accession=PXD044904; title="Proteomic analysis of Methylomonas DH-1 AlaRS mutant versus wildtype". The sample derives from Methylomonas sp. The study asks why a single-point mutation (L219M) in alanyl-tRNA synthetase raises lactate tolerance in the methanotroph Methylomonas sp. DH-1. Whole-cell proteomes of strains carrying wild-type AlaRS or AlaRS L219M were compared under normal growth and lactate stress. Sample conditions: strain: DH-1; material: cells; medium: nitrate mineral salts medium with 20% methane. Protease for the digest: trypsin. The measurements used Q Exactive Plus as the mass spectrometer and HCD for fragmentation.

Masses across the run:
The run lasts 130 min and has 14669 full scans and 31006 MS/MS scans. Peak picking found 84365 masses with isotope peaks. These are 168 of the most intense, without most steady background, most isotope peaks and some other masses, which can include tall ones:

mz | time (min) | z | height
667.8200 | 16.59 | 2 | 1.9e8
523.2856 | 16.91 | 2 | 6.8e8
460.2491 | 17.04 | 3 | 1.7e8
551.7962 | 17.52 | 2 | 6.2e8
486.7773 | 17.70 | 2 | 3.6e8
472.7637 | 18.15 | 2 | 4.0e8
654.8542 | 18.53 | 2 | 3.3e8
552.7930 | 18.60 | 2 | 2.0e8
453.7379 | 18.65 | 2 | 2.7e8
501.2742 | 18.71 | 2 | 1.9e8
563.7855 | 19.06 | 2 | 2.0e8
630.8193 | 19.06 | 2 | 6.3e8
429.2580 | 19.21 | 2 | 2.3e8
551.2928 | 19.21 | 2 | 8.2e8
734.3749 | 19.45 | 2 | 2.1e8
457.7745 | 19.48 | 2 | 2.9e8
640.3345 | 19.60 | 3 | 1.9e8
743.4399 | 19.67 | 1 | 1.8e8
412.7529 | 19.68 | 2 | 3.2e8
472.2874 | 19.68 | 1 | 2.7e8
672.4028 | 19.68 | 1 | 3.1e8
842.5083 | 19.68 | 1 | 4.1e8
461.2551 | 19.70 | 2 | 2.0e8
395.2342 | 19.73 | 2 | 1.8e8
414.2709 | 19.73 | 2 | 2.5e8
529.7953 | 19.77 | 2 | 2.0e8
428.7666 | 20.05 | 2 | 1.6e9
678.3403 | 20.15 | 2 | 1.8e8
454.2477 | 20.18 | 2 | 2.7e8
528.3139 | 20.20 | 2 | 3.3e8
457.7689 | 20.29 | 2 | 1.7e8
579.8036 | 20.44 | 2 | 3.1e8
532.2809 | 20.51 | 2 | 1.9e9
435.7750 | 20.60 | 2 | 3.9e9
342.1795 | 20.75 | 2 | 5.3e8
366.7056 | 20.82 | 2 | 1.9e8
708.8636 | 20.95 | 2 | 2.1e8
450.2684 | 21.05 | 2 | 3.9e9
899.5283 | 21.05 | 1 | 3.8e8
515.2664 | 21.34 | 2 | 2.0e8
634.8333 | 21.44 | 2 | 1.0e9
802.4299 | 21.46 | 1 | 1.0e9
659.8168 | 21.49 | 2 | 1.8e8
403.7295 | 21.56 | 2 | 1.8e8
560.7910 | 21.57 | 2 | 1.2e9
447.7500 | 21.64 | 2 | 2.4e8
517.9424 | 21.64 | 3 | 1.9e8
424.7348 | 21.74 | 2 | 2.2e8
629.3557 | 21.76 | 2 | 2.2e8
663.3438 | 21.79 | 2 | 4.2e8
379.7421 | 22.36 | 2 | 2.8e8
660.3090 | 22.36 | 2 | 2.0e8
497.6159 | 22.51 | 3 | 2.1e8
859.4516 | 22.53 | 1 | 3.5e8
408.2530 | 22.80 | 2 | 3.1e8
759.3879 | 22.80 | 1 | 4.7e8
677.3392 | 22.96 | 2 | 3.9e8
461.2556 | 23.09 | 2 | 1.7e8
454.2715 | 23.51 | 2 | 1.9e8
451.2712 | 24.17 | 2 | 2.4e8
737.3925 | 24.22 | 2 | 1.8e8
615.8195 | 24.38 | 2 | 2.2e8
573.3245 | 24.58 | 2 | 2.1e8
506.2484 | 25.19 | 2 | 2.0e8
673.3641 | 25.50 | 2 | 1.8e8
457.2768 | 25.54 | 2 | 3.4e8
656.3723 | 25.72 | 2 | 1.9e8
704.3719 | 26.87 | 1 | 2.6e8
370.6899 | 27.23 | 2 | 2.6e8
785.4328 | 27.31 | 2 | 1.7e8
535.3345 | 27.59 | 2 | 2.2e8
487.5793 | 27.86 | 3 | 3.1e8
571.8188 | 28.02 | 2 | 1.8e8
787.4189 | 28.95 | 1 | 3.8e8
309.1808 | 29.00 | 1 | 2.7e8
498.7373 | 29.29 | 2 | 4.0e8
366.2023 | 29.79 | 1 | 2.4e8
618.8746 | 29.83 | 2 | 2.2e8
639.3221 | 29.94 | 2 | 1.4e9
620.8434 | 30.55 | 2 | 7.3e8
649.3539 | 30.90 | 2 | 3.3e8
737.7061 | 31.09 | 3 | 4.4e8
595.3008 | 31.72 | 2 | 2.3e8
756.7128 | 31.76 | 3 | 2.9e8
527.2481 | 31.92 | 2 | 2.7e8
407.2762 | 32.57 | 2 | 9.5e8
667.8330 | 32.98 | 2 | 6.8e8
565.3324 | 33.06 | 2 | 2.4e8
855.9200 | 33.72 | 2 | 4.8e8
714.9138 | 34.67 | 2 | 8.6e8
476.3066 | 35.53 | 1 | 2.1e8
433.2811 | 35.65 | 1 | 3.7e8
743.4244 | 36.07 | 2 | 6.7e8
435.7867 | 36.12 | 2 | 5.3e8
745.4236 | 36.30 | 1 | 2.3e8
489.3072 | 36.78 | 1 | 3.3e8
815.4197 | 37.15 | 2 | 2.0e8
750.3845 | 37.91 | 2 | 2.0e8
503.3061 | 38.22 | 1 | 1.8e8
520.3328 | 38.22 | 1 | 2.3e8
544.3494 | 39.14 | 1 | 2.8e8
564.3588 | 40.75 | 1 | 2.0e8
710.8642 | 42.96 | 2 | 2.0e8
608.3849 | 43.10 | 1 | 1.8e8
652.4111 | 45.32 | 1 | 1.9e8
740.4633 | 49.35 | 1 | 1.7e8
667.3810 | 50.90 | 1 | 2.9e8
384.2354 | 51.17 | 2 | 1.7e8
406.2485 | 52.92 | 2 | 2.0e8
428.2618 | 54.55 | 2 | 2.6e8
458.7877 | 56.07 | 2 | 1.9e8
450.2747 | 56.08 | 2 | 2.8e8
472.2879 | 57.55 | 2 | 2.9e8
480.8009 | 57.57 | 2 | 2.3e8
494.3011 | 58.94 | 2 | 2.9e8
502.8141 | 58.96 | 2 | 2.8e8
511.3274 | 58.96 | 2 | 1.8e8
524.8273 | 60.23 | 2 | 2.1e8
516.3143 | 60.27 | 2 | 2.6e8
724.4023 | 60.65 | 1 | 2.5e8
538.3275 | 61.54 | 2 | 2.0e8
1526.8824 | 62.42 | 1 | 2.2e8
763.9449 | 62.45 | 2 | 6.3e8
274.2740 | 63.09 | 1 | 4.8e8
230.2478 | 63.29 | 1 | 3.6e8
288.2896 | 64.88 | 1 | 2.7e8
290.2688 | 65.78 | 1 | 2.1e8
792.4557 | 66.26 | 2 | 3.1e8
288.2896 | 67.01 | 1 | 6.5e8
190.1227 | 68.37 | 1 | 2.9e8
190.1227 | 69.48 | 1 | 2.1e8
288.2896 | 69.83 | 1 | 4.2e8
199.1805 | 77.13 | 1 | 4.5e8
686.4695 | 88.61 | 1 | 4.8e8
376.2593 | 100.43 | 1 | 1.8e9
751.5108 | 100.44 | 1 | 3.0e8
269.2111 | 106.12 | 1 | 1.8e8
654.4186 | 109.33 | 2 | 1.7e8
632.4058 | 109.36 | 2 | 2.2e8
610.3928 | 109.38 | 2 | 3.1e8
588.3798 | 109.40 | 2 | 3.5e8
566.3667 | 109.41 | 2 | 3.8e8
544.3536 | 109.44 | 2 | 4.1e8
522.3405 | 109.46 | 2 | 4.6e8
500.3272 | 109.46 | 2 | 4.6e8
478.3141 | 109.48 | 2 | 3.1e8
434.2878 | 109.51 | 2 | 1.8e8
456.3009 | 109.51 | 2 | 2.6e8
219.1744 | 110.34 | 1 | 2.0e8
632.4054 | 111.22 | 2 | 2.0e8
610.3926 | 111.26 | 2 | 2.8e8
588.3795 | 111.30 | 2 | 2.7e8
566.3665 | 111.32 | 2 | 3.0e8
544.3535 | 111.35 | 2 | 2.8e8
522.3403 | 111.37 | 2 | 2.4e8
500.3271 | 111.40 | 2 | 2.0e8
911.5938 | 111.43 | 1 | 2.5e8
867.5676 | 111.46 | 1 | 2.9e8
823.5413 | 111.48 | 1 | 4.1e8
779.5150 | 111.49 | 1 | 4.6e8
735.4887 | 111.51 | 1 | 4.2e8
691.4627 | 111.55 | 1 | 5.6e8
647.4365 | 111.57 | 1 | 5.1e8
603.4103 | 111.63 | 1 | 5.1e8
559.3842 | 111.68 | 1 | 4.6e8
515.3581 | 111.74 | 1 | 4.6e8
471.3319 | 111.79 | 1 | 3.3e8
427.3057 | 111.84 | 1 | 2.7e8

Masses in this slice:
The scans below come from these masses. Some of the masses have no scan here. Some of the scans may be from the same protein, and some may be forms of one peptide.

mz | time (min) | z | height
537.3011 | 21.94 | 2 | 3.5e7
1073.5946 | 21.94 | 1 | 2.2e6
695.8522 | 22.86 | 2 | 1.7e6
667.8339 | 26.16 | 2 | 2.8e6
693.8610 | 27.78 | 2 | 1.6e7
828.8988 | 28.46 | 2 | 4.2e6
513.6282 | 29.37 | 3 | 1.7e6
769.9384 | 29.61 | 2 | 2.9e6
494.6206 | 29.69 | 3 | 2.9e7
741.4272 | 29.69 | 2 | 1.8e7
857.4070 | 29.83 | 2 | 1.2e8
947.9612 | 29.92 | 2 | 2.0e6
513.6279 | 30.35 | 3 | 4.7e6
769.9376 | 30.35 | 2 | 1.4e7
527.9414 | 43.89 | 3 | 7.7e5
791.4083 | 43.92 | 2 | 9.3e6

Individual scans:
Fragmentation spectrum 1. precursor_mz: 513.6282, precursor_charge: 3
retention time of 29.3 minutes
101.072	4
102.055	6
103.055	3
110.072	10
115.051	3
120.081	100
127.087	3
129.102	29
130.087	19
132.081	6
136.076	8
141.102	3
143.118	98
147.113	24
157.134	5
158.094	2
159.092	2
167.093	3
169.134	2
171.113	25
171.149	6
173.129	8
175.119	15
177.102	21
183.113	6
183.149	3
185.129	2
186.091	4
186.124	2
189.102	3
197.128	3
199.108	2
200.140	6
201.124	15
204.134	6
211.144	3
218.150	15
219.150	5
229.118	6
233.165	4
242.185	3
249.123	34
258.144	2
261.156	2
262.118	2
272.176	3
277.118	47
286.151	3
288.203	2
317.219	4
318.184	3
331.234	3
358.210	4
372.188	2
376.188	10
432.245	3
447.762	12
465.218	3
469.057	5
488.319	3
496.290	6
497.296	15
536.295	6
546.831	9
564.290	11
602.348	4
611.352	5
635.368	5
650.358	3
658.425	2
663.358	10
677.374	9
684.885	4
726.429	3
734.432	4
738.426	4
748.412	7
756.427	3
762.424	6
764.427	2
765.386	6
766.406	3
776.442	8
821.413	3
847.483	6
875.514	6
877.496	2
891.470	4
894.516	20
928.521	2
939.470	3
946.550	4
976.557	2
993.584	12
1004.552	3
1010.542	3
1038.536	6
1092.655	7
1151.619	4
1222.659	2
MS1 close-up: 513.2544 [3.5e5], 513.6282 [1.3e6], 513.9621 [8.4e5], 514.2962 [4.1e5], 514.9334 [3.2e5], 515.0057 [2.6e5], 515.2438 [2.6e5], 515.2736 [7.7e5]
Ranked matches:
1. AVFEVVGVH(+57.02)NVLAK 70%
Fragment assignments:
* 147.113 = y1
* 218.150 = y2
* 331.234 = y3
* 738.426 = y6
* 894.516 = y8
* 447.762 = y8++
* 993.584 = y9
* 497.296 = y9++
* 1092.655 = y10
* 546.831 = y10++
* 611.352 = y11++
* 684.885 = y12++
* 171.113 = b2
* 318.184 = b3
* 129.102 = y1-H2O
* 130.087 = y1-NH3
* 200.140 = y2-H2O
* 201.124 = y2-NH3
* 877.496 = y8-NH3
* 976.557 = y9-NH3
* 602.348 = y11-H2O++
* 143.118 = a2
* 157.134 = internal-LA-CO
* 185.129 = internal-LA
* 229.118 = internal-EV
* 249.123 = internal-FE-CO
* 277.118 = internal-FE
* 376.188 = internal-VFE
* 465.218 = internal-GVH(+57.02)N
* 102.055 = imm. E
* 110.072 = imm. H
* 120.081 = imm. F

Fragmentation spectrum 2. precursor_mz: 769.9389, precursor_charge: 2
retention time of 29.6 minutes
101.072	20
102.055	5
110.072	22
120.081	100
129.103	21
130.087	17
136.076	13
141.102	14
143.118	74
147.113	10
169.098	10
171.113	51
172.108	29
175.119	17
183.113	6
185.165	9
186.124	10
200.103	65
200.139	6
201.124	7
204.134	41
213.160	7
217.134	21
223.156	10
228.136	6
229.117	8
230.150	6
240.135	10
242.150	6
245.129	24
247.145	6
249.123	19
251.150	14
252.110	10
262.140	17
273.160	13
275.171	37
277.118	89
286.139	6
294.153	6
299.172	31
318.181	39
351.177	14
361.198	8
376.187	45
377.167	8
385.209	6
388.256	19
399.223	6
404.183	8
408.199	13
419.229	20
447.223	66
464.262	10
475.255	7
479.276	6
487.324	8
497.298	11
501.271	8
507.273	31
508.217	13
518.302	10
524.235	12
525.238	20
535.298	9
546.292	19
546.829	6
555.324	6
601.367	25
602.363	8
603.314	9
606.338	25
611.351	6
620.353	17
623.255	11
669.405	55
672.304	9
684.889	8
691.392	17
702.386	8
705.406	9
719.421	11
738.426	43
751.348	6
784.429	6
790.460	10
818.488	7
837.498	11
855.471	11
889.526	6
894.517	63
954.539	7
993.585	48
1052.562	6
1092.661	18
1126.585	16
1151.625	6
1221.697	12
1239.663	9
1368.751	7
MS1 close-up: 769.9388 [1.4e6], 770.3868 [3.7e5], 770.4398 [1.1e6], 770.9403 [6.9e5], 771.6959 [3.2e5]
Ranked matches: none found

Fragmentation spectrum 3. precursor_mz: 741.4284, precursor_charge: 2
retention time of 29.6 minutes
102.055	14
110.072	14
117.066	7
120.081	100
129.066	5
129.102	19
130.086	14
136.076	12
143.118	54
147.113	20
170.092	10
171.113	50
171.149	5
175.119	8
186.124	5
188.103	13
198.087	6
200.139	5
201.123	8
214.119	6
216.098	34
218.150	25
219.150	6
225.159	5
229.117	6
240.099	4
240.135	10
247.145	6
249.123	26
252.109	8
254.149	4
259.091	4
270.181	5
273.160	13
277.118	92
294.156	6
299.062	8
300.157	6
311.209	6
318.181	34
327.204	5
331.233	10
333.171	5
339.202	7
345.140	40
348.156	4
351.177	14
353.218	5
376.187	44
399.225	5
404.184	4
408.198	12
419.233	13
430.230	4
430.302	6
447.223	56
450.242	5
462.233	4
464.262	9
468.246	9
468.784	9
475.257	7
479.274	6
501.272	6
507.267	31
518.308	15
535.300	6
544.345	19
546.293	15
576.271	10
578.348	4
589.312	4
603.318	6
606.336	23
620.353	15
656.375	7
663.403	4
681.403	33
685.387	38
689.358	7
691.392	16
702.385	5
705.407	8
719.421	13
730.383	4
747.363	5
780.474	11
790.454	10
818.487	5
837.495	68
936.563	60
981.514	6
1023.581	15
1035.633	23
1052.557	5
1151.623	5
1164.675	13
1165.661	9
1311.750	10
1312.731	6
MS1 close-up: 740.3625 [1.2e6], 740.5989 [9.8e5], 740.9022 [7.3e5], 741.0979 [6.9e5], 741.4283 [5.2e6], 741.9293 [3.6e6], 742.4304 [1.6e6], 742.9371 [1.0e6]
Ranked matches:
1. AVFEVVGVHNVLAK 99%
Fragment assignments:
* 147.113 = y1
* 218.150 = y2
* 331.233 = y3
* 430.302 = y4
* 544.345 = y5
* 681.403 = y6
* 780.474 = y7
* 837.495 = y8
* 936.563 = y9
* 468.784 = y9++
* 1035.633 = y10
* 1164.675 = y11
* 1311.750 = y12
* 656.375 = y12++
* 171.113 = b2
* 318.181 = b3
* 447.223 = b4
* 546.293 = b5
* 702.385 = b7
* 1052.557 = b10
* 1151.623 = b11
* 129.102 = y1-H2O
* 130.086 = y1-NH3
* 200.139 = y2-H2O
* 201.123 = y2-NH3
* 143.118 = a2
* 186.124 = internal-NV-CO
* 214.119 = internal-NV
* 219.150 = internal-VF-CO
* 229.117 = internal-EV
* 247.145 = internal-VF
* 249.123 = internal-FE-CO
* 252.109 = internal-HN
* 277.118 = internal-FE
* 294.156 = internal-GVH
* 327.204 = internal-NVL
* 351.177 = internal-VHN
* 376.187 = internal-VFE
* 408.198 = internal-GVHN
* 464.262 = internal-HNVL
* 475.257 = internal-VFEV
* 102.055 = imm. E
* 110.072 = imm. H
* 120.081 = imm. F

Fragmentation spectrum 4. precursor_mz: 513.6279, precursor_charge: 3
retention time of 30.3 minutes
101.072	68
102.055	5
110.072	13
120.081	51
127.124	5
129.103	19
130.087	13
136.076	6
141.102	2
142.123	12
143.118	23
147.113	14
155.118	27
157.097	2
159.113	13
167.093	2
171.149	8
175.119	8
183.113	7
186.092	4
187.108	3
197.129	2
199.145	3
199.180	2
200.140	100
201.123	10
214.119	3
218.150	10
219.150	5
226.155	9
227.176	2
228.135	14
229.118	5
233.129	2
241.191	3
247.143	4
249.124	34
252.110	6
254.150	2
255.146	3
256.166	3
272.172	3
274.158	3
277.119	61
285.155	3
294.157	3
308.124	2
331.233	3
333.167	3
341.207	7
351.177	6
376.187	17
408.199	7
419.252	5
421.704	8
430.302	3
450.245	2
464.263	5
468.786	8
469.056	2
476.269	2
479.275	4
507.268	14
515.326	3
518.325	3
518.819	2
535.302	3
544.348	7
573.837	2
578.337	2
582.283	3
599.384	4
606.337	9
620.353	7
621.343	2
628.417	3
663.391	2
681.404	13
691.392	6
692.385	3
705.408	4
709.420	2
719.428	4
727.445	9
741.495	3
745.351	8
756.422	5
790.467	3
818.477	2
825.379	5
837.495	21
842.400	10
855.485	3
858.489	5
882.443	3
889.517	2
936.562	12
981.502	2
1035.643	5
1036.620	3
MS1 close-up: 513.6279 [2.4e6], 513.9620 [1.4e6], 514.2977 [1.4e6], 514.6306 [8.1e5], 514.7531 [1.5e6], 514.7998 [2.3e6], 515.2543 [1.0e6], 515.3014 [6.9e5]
Relative to scan 3, this peptide measures about 57.02 Da heavier. Shared peaks include scan 3's y3, y4, y5, y6, y8, y9, y9++ and y10. Shifted by that mass: that scan's b2 to 228.135.
Ranked matches:
1. (+57.02)-AVFEVVGVHNVLAK 70%
Fragment assignments:
* 147.113 = y1
* 218.150 = y2
* 331.233 = y3
* 430.302 = y4
* 544.348 = y5
* 681.404 = y6
* 341.207 = y6++
* 837.495 = y8
* 419.252 = y8++
* 936.562 = y9
* 468.786 = y9++
* 1035.643 = y10
* 518.325 = y10++
* 228.135 = b2
* 129.103 = y1-H2O
* 130.087 = y1-NH3
* 201.123 = y2-NH3
* 573.837 = y11-H2O++
* 101.072 = a1
* 200.140 = a2
* 157.097 = internal-VG
* 171.149 = internal-VV-CO
* 199.145 = internal-VV
* 214.119 = internal-NV
* 219.150 = internal-VF-CO
* 229.118 = internal-EV
* 247.143 = internal-VF
* 249.124 = internal-FE-CO
* 252.110 = internal-HN
* 256.166 = internal-VVG
* 277.119 = internal-FE
* 294.157 = internal-GVH
* 351.177 = internal-VHN
* 376.187 = internal-VFE
* 408.199 = internal-GVHN
* 450.245 = internal-VHNV
* 464.263 = internal-HNVL
* 102.055 = imm. E
* 110.072 = imm. H
* 120.081 = imm. F

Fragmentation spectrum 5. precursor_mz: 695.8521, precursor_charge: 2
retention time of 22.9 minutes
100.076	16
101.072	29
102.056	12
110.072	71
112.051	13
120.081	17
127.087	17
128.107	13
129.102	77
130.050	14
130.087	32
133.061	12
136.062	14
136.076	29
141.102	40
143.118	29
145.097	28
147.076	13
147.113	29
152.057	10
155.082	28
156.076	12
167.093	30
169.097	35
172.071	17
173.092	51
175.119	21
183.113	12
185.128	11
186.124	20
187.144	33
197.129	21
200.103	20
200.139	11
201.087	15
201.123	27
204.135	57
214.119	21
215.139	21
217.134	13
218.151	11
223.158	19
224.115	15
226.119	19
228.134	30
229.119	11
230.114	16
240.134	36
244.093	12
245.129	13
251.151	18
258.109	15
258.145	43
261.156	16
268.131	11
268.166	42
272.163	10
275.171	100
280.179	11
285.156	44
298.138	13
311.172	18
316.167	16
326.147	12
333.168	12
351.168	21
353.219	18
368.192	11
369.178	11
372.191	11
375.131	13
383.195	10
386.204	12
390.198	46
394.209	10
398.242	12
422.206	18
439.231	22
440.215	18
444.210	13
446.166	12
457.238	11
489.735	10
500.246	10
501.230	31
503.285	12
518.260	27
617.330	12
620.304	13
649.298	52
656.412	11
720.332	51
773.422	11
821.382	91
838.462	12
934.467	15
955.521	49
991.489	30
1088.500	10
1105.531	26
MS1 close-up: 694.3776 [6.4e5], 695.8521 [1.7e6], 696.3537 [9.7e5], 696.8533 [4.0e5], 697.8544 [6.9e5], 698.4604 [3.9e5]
Ranked matches:
1. ATINGLTAMQD(+57.02)AK 70%
Fragment assignments:
* 147.113 = y1
* 218.151 = y2
* 390.198 = y3
* 518.260 = y4
* 649.298 = y5
* 720.332 = y6
* 821.382 = y7
* 934.467 = y8
* 991.489 = y9
* 1105.531 = y10
* 173.092 = b2
* 457.238 = b5
* 129.102 = y1-H2O
* 130.087 = y1-NH3
* 200.139 = y2-H2O
* 201.123 = y2-NH3
* 372.191 = y3-H2O
* 500.246 = y4-H2O
* 501.230 = y4-NH3
* 1088.500 = y10-NH3
* 155.082 = b2-H2O
* 268.166 = b3-H2O
* 383.195 = b4-NH3
* 439.231 = b5-H2O
* 440.215 = b5-NH3
* 145.097 = a2
* 272.163 = internal-GLT
* 285.156 = internal-ING
* 386.204 = internal-TING
* 398.242 = internal-INGL
* 101.072 = imm. Q

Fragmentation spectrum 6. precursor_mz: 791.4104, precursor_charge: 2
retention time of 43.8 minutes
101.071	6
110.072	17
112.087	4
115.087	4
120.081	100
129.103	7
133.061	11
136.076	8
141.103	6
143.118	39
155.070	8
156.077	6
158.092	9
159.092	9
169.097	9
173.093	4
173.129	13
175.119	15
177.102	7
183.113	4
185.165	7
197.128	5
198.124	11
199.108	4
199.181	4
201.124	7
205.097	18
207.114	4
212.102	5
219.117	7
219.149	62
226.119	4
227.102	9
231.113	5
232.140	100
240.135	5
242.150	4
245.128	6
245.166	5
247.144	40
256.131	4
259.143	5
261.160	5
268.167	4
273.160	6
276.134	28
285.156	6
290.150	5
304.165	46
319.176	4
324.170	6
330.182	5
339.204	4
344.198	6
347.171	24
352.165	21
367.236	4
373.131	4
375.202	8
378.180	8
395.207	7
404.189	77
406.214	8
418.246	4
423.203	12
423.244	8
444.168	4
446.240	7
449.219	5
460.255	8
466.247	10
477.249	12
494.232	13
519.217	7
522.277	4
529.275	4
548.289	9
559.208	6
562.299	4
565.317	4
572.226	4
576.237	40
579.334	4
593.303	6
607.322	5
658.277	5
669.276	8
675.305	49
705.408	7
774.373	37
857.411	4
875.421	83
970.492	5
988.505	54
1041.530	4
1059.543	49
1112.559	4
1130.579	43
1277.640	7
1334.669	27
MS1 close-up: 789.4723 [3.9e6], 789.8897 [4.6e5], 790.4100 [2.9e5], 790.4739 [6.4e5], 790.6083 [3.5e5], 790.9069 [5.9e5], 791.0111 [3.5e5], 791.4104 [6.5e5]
Ranked matches:
1. VFGFAALTVVGDGDGR selected as M+1 99%
Fragment assignments:
* 175.119 = y1
* 232.140 = y2
* 347.171 = y3
* 404.189 = y4
* 519.217 = y5
* 576.237 = y6
* 675.305 = y7
* 774.373 = y8
* 875.421 = y9
* 988.505 = y10
* 1059.543 = y11
* 1130.579 = y12
* 1277.640 = y13
* 1334.669 = y14
* 247.144 = b2
* 304.165 = b3
* 593.303 = b6
* 158.092 = y1-NH3
* 559.208 = y6-NH3
* 658.277 = y7-NH3
* 857.411 = y9-H2O
* 970.492 = y10-H2O
* 1041.530 = y11-H2O
* 1112.559 = y12-H2O
* 219.149 = a2
* 565.317 = a6
* 173.129 = internal-TV-CO
* 177.102 = internal-FG-CO
* 183.113 = internal-TV-H2O
* 201.124 = internal-TV
* 205.097 = internal-FG
* 276.134 = internal-GFA
* 290.150 = internal-FAA
* 352.165 = internal-FGF
* 423.203 = internal-FGFA
* 112.087 = imm. R-NH3
* 120.081 = imm. F

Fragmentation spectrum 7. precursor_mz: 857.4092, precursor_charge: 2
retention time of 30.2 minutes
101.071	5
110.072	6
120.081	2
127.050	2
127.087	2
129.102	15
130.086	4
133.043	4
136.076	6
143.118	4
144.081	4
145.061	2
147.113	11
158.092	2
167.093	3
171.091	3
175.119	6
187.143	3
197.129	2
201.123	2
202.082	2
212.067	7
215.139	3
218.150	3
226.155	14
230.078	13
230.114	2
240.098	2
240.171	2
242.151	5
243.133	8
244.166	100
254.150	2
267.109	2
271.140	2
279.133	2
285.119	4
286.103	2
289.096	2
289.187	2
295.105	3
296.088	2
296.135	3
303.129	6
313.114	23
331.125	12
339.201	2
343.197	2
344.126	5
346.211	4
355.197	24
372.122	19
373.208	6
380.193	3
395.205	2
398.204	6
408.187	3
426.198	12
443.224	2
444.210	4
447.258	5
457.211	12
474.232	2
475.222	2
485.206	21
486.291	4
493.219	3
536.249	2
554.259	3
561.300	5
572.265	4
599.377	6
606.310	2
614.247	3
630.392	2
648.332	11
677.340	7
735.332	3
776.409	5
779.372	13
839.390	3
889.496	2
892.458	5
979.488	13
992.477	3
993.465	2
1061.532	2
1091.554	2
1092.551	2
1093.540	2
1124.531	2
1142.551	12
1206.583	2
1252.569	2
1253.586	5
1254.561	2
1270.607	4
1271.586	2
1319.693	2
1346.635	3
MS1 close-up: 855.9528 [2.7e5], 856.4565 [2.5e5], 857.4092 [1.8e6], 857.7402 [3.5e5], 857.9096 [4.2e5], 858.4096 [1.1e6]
Ranked matches:
1. (+43.01)-EGTLQYSIMSNTGAAK 85%
Fragment assignments:
* 147.113 = y1
* 218.150 = y2
* 289.187 = y3
* 346.211 = y4
* 447.258 = y5
* 561.300 = y6
* 648.332 = y7
* 779.372 = y8
* 892.458 = y9
* 979.488 = y10
* 1142.551 = y11
* 1270.607 = y12
* 230.078 = b2
* 331.125 = b3
* 444.210 = b4
* 572.265 = b5
* 735.332 = b6
* 129.102 = y1-H2O
* 130.086 = y1-NH3
* 201.123 = y2-NH3
* 1253.586 = y12-NH3
* 212.067 = b2-H2O
* 313.114 = b3-H2O
* 426.198 = b4-H2O
* 554.259 = b5-H2O
* 145.061 = a1
* 202.082 = a2
* 303.129 = a3
* 230.114 = internal-TGA
* 343.197 = internal-TLQ
* 101.071 = imm. Q
* 136.076 = imm. Y

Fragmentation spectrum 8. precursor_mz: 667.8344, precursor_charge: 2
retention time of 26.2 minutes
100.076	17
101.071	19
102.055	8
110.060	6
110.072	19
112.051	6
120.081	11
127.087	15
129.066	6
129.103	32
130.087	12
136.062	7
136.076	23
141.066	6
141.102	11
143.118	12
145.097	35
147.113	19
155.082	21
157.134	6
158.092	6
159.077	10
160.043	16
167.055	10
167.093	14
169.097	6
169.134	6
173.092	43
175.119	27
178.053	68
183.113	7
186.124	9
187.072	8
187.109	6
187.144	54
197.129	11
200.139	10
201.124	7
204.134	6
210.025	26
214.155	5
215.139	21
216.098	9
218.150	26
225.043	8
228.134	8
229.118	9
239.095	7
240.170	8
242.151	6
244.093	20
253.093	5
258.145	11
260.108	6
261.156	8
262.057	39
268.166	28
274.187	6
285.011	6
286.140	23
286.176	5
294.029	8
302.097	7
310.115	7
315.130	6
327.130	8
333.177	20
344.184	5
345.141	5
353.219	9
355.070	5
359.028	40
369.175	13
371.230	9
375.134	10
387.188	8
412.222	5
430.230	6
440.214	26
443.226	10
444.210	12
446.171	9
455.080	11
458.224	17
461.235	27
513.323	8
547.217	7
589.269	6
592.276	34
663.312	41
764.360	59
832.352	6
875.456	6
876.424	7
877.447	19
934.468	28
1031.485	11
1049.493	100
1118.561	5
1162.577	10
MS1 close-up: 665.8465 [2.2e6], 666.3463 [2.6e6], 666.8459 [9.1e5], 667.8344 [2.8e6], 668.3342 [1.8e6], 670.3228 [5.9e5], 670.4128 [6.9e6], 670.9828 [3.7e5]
Ranked matches:
1. ATIN(+0.98)GLTAMQDAK 99%
Fragment assignments:
* 147.113 = y1
* 218.150 = y2
* 333.177 = y3
* 461.235 = y4
* 592.276 = y5
* 663.312 = y6
* 764.360 = y7
* 877.447 = y8
* 934.468 = y9
* 1049.493 = y10
* 1162.577 = y11
* 173.092 = b2
* 286.176 = b3
* 458.224 = b5
* 129.103 = y1-H2O
* 130.087 = y1-NH3
* 200.139 = y2-H2O
* 201.124 = y2-NH3
* 443.226 = y4-H2O
* 444.210 = y4-NH3
* 1031.485 = y10-H2O
* 155.082 = b2-H2O
* 268.166 = b3-H2O
* 440.214 = b5-H2O
* 145.097 = a2
* 430.230 = a5
* 286.140 = internal-IN(+0.98)G
* 315.130 = internal-QDA
* 375.134 = internal-MQD
* 387.188 = internal-TIN(+0.98)G
* 446.171 = internal-AMQD
* 101.071 = imm. Q

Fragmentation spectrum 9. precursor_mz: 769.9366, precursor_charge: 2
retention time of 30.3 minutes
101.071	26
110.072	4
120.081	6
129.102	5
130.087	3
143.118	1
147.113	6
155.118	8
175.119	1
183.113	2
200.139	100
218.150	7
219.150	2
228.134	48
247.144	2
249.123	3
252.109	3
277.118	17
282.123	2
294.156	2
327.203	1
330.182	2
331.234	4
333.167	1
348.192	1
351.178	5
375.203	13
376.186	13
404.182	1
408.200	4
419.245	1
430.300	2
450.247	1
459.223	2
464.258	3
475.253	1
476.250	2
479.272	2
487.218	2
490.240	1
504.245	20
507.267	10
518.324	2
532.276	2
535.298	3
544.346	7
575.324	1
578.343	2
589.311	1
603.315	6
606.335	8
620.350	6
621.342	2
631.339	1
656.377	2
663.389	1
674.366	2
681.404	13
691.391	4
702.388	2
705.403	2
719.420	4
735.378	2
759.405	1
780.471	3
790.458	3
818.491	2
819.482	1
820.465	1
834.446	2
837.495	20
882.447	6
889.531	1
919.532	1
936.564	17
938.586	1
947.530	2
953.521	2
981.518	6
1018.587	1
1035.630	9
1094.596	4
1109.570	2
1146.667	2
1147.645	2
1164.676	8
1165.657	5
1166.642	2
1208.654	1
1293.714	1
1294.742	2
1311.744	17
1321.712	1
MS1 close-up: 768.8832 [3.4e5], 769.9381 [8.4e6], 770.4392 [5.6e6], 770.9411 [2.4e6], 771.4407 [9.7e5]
Relative to scan 3, this peptide measures about 57.02 Da heavier. Shared peaks include that scan's y6, y7, y8, y9, y10, y11, y12 and y12++. Moved by the same mass: that scan's b2 to 228.134, b3 to 375.203, b4 to 504.245, b5 to 603.315, b7 to 759.405.
Ranked matches:
1. (+57.02)-AVFEVVGVHNVLAK 70%
Fragment assignments:
* 147.113 = y1
* 218.150 = y2
* 331.234 = y3
* 430.300 = y4
* 544.346 = y5
* 681.404 = y6
* 780.471 = y7
* 837.495 = y8
* 936.564 = y9
* 1035.630 = y10
* 518.324 = y10++
* 1164.676 = y11
* 1311.744 = y12
* 656.377 = y12++
* 228.134 = b2
* 375.203 = b3
* 504.245 = b4
* 603.315 = b5
* 702.388 = b6
* 759.405 = b7
* 1109.570 = b10
* 1208.654 = b11
* 129.102 = y1-H2O
* 130.087 = y1-NH3
* 820.465 = y8-NH3
* 919.532 = y9-NH3
* 1146.667 = y11-H2O
* 1147.645 = y11-NH3
* 101.071 = a1
* 200.139 = a2
* 476.250 = a4
* 219.150 = internal-VF-CO
* 247.144 = internal-VF
* 249.123 = internal-FE-CO
* 252.109 = internal-HN
* 277.118 = internal-FE
* 294.156 = internal-GVH
* 327.203 = internal-NVL
* 351.178 = internal-VHN
* 376.186 = internal-VFE
* 408.200 = internal-GVHN
* 450.247 = internal-VHNV
* 464.258 = internal-HNVL
* 475.253 = internal-VFEV
* 110.072 = imm. H
* 120.081 = imm. F

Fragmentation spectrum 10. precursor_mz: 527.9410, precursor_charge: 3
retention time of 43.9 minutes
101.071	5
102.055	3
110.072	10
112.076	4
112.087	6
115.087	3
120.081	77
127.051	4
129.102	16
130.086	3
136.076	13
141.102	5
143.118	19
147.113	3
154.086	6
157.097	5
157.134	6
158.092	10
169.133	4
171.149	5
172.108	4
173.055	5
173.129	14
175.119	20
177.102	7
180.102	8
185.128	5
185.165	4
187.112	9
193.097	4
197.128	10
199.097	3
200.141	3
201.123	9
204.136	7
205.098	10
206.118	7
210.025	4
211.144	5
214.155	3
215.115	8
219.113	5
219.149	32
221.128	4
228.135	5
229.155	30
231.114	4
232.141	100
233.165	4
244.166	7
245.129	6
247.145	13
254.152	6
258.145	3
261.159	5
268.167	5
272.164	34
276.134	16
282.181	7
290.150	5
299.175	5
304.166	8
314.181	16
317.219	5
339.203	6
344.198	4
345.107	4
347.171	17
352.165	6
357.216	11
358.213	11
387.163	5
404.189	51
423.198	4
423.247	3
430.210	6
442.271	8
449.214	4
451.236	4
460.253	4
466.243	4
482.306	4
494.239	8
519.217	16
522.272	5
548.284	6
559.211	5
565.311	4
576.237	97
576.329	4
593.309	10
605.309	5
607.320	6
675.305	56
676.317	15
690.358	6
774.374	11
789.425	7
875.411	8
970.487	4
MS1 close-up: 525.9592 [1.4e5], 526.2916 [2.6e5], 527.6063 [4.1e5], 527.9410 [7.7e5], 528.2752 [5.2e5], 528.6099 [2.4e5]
Ranked matches:
1. VFGFAALTVVGDGDGR selected as M+1 99%
Fragment assignments:
* 175.119 = y1
* 232.141 = y2
* 347.171 = y3
* 404.189 = y4
* 519.217 = y5
* 576.237 = y6
* 675.305 = y7
* 774.374 = y8
* 247.145 = b2
* 304.166 = b3
* 451.236 = b4
* 522.272 = b5
* 593.309 = b6
* 158.092 = y1-NH3
* 215.115 = y2-NH3
* 387.163 = y4-NH3
* 559.211 = y6-NH3
* 970.487 = y10-H2O
* 789.425 = b8-H2O
* 219.149 = a2
* 565.311 = a6
* 129.102 = internal-VG-CO
* 157.097 = internal-VG
* 157.134 = internal-AL-CO
* 173.055 = internal-GD
* 173.129 = internal-TV-CO
* 177.102 = internal-FG-CO
* 185.128 = internal-AL
* 201.123 = internal-TV
* 205.098 = internal-FG
* 219.113 = internal-FA
* 276.134 = internal-GFA
* 290.150 = internal-FAA
* 345.107 = internal-GDGD
* 352.165 = internal-FGF
* 357.216 = internal-AALT
* 112.087 = imm. R-NH3
* 120.081 = imm. F

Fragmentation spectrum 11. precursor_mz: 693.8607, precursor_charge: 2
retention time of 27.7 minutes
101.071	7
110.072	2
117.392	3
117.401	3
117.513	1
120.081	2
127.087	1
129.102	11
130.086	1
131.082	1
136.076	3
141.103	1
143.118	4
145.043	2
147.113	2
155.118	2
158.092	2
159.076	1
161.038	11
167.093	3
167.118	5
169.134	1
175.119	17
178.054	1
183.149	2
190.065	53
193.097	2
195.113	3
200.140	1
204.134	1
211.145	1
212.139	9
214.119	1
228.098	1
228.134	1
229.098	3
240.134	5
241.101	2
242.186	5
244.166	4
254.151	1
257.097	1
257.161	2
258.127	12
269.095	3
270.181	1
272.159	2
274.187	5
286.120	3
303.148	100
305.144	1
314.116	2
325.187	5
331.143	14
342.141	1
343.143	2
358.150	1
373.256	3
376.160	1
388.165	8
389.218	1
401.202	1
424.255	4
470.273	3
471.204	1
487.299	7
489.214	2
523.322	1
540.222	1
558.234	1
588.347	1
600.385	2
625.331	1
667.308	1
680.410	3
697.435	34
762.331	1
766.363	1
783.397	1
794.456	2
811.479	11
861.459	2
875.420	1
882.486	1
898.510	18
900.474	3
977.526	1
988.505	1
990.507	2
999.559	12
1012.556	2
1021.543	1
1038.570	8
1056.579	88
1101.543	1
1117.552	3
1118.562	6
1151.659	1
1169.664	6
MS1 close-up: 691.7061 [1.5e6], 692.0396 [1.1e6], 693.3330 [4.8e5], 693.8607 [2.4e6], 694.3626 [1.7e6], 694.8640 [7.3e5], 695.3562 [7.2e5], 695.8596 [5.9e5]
Ranked matches:
1. (+57.02)-C(+57.02)IGTSNPINVVR 75%
Fragment assignments:
* 175.119 = y1
* 274.187 = y2
* 373.256 = y3
* 487.299 = y4
* 600.385 = y5
* 697.435 = y6
* 811.479 = y7
* 898.510 = y8
* 999.559 = y9
* 1056.579 = y10
* 1169.664 = y11
* 331.143 = b2
* 388.165 = b3
* 489.214 = b4
* 158.092 = y1-NH3
* 257.161 = y2-NH3
* 470.273 = y4-NH3
* 680.410 = y6-NH3
* 794.456 = y7-NH3
* 1038.570 = y10-H2O
* 1151.659 = y11-H2O
* 471.204 = b4-H2O
* 558.234 = b5-H2O
* 190.065 = a1
* 303.148 = a2
* 131.082 = internal-GT-CO
* 159.076 = internal-GT
* 183.149 = internal-PI-CO
* 200.140 = internal-IN-CO
* 211.145 = internal-PI
* 214.119 = internal-NV
* 228.134 = internal-IN
* 254.151 = internal-IGT-H2O
* 272.159 = internal-IGT
* 325.187 = internal-NPI
* 424.255 = internal-PINV
* 523.322 = internal-PINVV

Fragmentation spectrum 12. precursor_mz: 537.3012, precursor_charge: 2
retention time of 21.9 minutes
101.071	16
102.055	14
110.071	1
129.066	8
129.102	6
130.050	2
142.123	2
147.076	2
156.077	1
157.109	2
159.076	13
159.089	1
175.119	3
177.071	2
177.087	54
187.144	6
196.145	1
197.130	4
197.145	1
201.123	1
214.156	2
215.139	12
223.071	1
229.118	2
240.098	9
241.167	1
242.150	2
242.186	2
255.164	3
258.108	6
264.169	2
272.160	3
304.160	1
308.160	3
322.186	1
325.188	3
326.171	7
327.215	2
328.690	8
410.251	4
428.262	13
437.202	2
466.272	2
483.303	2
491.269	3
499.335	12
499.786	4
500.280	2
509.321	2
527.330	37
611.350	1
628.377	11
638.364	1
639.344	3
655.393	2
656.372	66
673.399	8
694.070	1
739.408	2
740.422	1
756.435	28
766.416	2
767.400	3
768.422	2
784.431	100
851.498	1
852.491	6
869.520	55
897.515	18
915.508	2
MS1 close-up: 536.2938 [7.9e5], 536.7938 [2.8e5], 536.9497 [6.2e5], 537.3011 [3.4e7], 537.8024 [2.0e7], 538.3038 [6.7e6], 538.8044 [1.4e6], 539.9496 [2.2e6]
Ranked matches:
1. RGLTVEQITG 95%
Fragment assignments:
* 177.087 = y2
* 327.215 = b3
* 428.262 = b4
* 527.330 = b5
* 264.169 = b5++
* 656.372 = b6
* 328.690 = b6++
* 784.431 = b7
* 897.515 = b8
* 499.786 = b9++
* 159.076 = y2-H2O
* 272.160 = y3-H2O
* 410.251 = b4-H2O
* 509.321 = b5-H2O
* 255.164 = b5-H2O++
* 638.364 = b6-H2O
* 639.344 = b6-NH3
* 766.416 = b7-H2O
* 767.400 = b7-NH3
* 491.269 = b9-NH3++
* 499.335 = a5
* 628.377 = a6
* 756.435 = a7
* 869.520 = a8
* 187.144 = internal-LT-CO
* 197.130 = internal-LT-H2O
* 201.123 = internal-TV
* 214.156 = internal-QI-CO
* 215.139 = internal-LT
* 229.118 = internal-VE
* 240.098 = internal-EQ-H2O
* 242.150 = internal-QI
* 258.108 = internal-EQ
* 101.071 = imm. Q
* 102.055 = imm. E

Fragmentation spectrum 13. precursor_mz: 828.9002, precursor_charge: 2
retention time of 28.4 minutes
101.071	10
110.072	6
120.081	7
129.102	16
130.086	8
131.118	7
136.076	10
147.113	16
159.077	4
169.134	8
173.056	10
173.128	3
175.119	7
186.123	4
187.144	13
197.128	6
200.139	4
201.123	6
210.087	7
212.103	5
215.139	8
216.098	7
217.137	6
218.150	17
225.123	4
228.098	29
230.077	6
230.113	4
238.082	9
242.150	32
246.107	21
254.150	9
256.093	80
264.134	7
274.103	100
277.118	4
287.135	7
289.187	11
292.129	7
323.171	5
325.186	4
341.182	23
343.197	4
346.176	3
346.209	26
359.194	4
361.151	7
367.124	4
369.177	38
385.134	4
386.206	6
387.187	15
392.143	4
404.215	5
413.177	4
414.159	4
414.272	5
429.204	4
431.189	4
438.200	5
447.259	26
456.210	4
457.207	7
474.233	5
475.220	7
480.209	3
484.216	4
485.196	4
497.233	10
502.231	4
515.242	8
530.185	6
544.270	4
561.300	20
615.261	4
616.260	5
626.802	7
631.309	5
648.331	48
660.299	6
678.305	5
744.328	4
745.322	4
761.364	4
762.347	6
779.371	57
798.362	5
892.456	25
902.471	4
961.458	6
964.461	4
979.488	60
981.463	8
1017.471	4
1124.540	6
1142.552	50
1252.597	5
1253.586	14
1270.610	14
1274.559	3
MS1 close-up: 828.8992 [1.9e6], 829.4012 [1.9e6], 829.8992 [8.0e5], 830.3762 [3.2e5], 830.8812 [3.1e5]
Ranked matches:
1. DGTLQYSIMSNTGAAK 99%
Fragment assignments:
* 147.113 = y1
* 218.150 = y2
* 289.187 = y3
* 346.209 = y4
* 447.259 = y5
* 561.300 = y6
* 648.331 = y7
* 779.371 = y8
* 892.456 = y9
* 979.488 = y10
* 1142.552 = y11
* 1270.610 = y12
* 173.056 = b2
* 274.103 = b3
* 387.187 = b4
* 515.242 = b5
* 678.305 = b6
* 129.102 = y1-H2O
* 130.086 = y1-NH3
* 200.139 = y2-H2O
* 201.123 = y2-NH3
* 544.270 = y6-NH3
* 631.309 = y7-NH3
* 761.364 = y8-H2O
* 762.347 = y8-NH3
* 1124.540 = y11-H2O
* 1252.597 = y12-H2O
* 1253.586 = y12-NH3
* 626.802 = y12-H2O++
* 256.093 = b3-H2O
* 369.177 = b4-H2O
* 497.233 = b5-H2O
* 660.299 = b6-H2O
* 246.107 = a3
* 359.194 = a4
* 159.077 = internal-GT
* 187.144 = internal-TL-CO
* 197.128 = internal-TL-H2O
* 212.103 = internal-TGA-H2O
* 215.139 = internal-TL
* 216.098 = internal-NT
* 230.113 = internal-TGA
* 242.150 = internal-LQ
* 264.134 = internal-QY-CO
* 292.129 = internal-QY
* 325.186 = internal-TLQ-H2O
* 343.197 = internal-TLQ
* 101.071 = imm. Q
* 136.076 = imm. Y

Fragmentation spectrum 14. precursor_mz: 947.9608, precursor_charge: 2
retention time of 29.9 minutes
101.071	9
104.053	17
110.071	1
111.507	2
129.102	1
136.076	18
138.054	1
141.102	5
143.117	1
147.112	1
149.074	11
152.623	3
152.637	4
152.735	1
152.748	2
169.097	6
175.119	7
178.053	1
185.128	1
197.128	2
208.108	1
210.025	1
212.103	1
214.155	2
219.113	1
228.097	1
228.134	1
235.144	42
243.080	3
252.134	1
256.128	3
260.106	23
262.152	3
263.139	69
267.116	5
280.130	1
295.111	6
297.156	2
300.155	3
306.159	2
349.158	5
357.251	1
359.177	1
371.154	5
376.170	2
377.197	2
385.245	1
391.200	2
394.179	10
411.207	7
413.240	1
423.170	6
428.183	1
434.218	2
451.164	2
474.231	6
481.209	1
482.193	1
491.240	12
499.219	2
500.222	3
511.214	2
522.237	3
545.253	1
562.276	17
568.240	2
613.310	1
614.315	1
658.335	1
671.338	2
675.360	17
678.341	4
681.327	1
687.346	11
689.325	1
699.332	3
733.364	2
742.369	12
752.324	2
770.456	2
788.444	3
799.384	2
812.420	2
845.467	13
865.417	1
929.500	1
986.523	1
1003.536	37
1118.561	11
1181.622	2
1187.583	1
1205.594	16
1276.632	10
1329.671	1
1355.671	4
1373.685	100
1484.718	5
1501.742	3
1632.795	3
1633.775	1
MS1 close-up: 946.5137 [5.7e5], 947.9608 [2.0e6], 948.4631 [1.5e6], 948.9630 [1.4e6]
Ranked matches:
1. VYMQPASDGTGIIAGGAMR 99%
Fragment assignments:
* 175.119 = y1
* 306.159 = y2
* 377.197 = y3
* 434.218 = y4
* 491.240 = y5
* 562.276 = y6
* 675.360 = y7
* 788.444 = y8
* 845.467 = y9
* 1003.536 = y11
* 1118.561 = y12
* 1205.594 = y13
* 1276.632 = y14
* 1373.685 = y15
* 687.346 = y15++
* 1501.742 = y16
* 1632.795 = y17
* 263.139 = b2
* 394.179 = b3
* 522.237 = b4
* 545.253 = y6-NH3
* 658.335 = y7-NH3
* 1187.583 = y13-H2O
* 1355.671 = y15-H2O
* 678.341 = y15-H2O++
* 1484.718 = y16-NH3
* 742.369 = y16-H2O++
* 376.170 = b3-H2O
* 235.144 = a2
* 141.102 = internal-PA-CO
* 169.097 = internal-PA
* 185.128 = internal-IA
* 256.128 = internal-PAS
* 260.106 = internal-MQ
* 267.116 = internal-YM-CO
* 295.111 = internal-YM
* 297.156 = internal-QPA
* 371.154 = internal-PASD
* 385.245 = internal-TGII
* 423.170 = internal-YMQ
* 101.071 = imm. Q
* 104.053 = imm. M
* 136.076 = imm. Y

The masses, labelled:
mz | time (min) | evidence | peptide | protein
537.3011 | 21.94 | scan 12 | RGLTVEQITG | rpsE
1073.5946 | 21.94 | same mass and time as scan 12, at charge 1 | RGLTVEQITG | rpsE
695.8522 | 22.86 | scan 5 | ATINGLTAMQD(+57.02)AK (uncertain) | rpsE, if the peptide is right
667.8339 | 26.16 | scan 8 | ATIN(+0.98)GLTAMQDAK | rpsE
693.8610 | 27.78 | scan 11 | (+57.02)-C(+57.02)IGTSNPINVVR (uncertain) | rpsE, if the peptide is right
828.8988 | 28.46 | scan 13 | DGTLQYSIMSNTGAAK | rpsE
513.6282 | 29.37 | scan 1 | AVFEVVGVH(+57.02)NVLAK (uncertain) | rpsE, if the peptide is right
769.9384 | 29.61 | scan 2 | not assigned | -
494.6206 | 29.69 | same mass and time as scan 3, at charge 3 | AVFEVVGVHNVLAK | rpsE
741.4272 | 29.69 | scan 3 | AVFEVVGVHNVLAK | rpsE
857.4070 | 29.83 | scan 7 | (+43.01)-EGTLQYSIMSNTGAAK | a variant or close relative of rpsE
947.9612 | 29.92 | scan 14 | VYMQPASDGTGIIAGGAMR | rpsE
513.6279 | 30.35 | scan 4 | (+57.02)-AVFEVVGVHNVLAK (uncertain) | rpsE, if the peptide is right
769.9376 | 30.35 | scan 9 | (+57.02)-AVFEVVGVHNVLAK (uncertain) | rpsE, if the peptide is right
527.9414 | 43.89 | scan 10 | VFGFAALTVVGDGDGR selected as M+1 | rpsE
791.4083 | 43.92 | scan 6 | VFGFAALTVVGDGDGR selected as M+1 | rpsE

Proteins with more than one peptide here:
- Scans 3, 6, 7, 8, 10, 12, 13 and 14: 7 peptides of Small ribosomal subunit protein uS5 (rpsE, A0A177N212, Methylomonas koyamae) or of its close relatives. Scans 1, 4, 5, 9 and 11 may belong here too.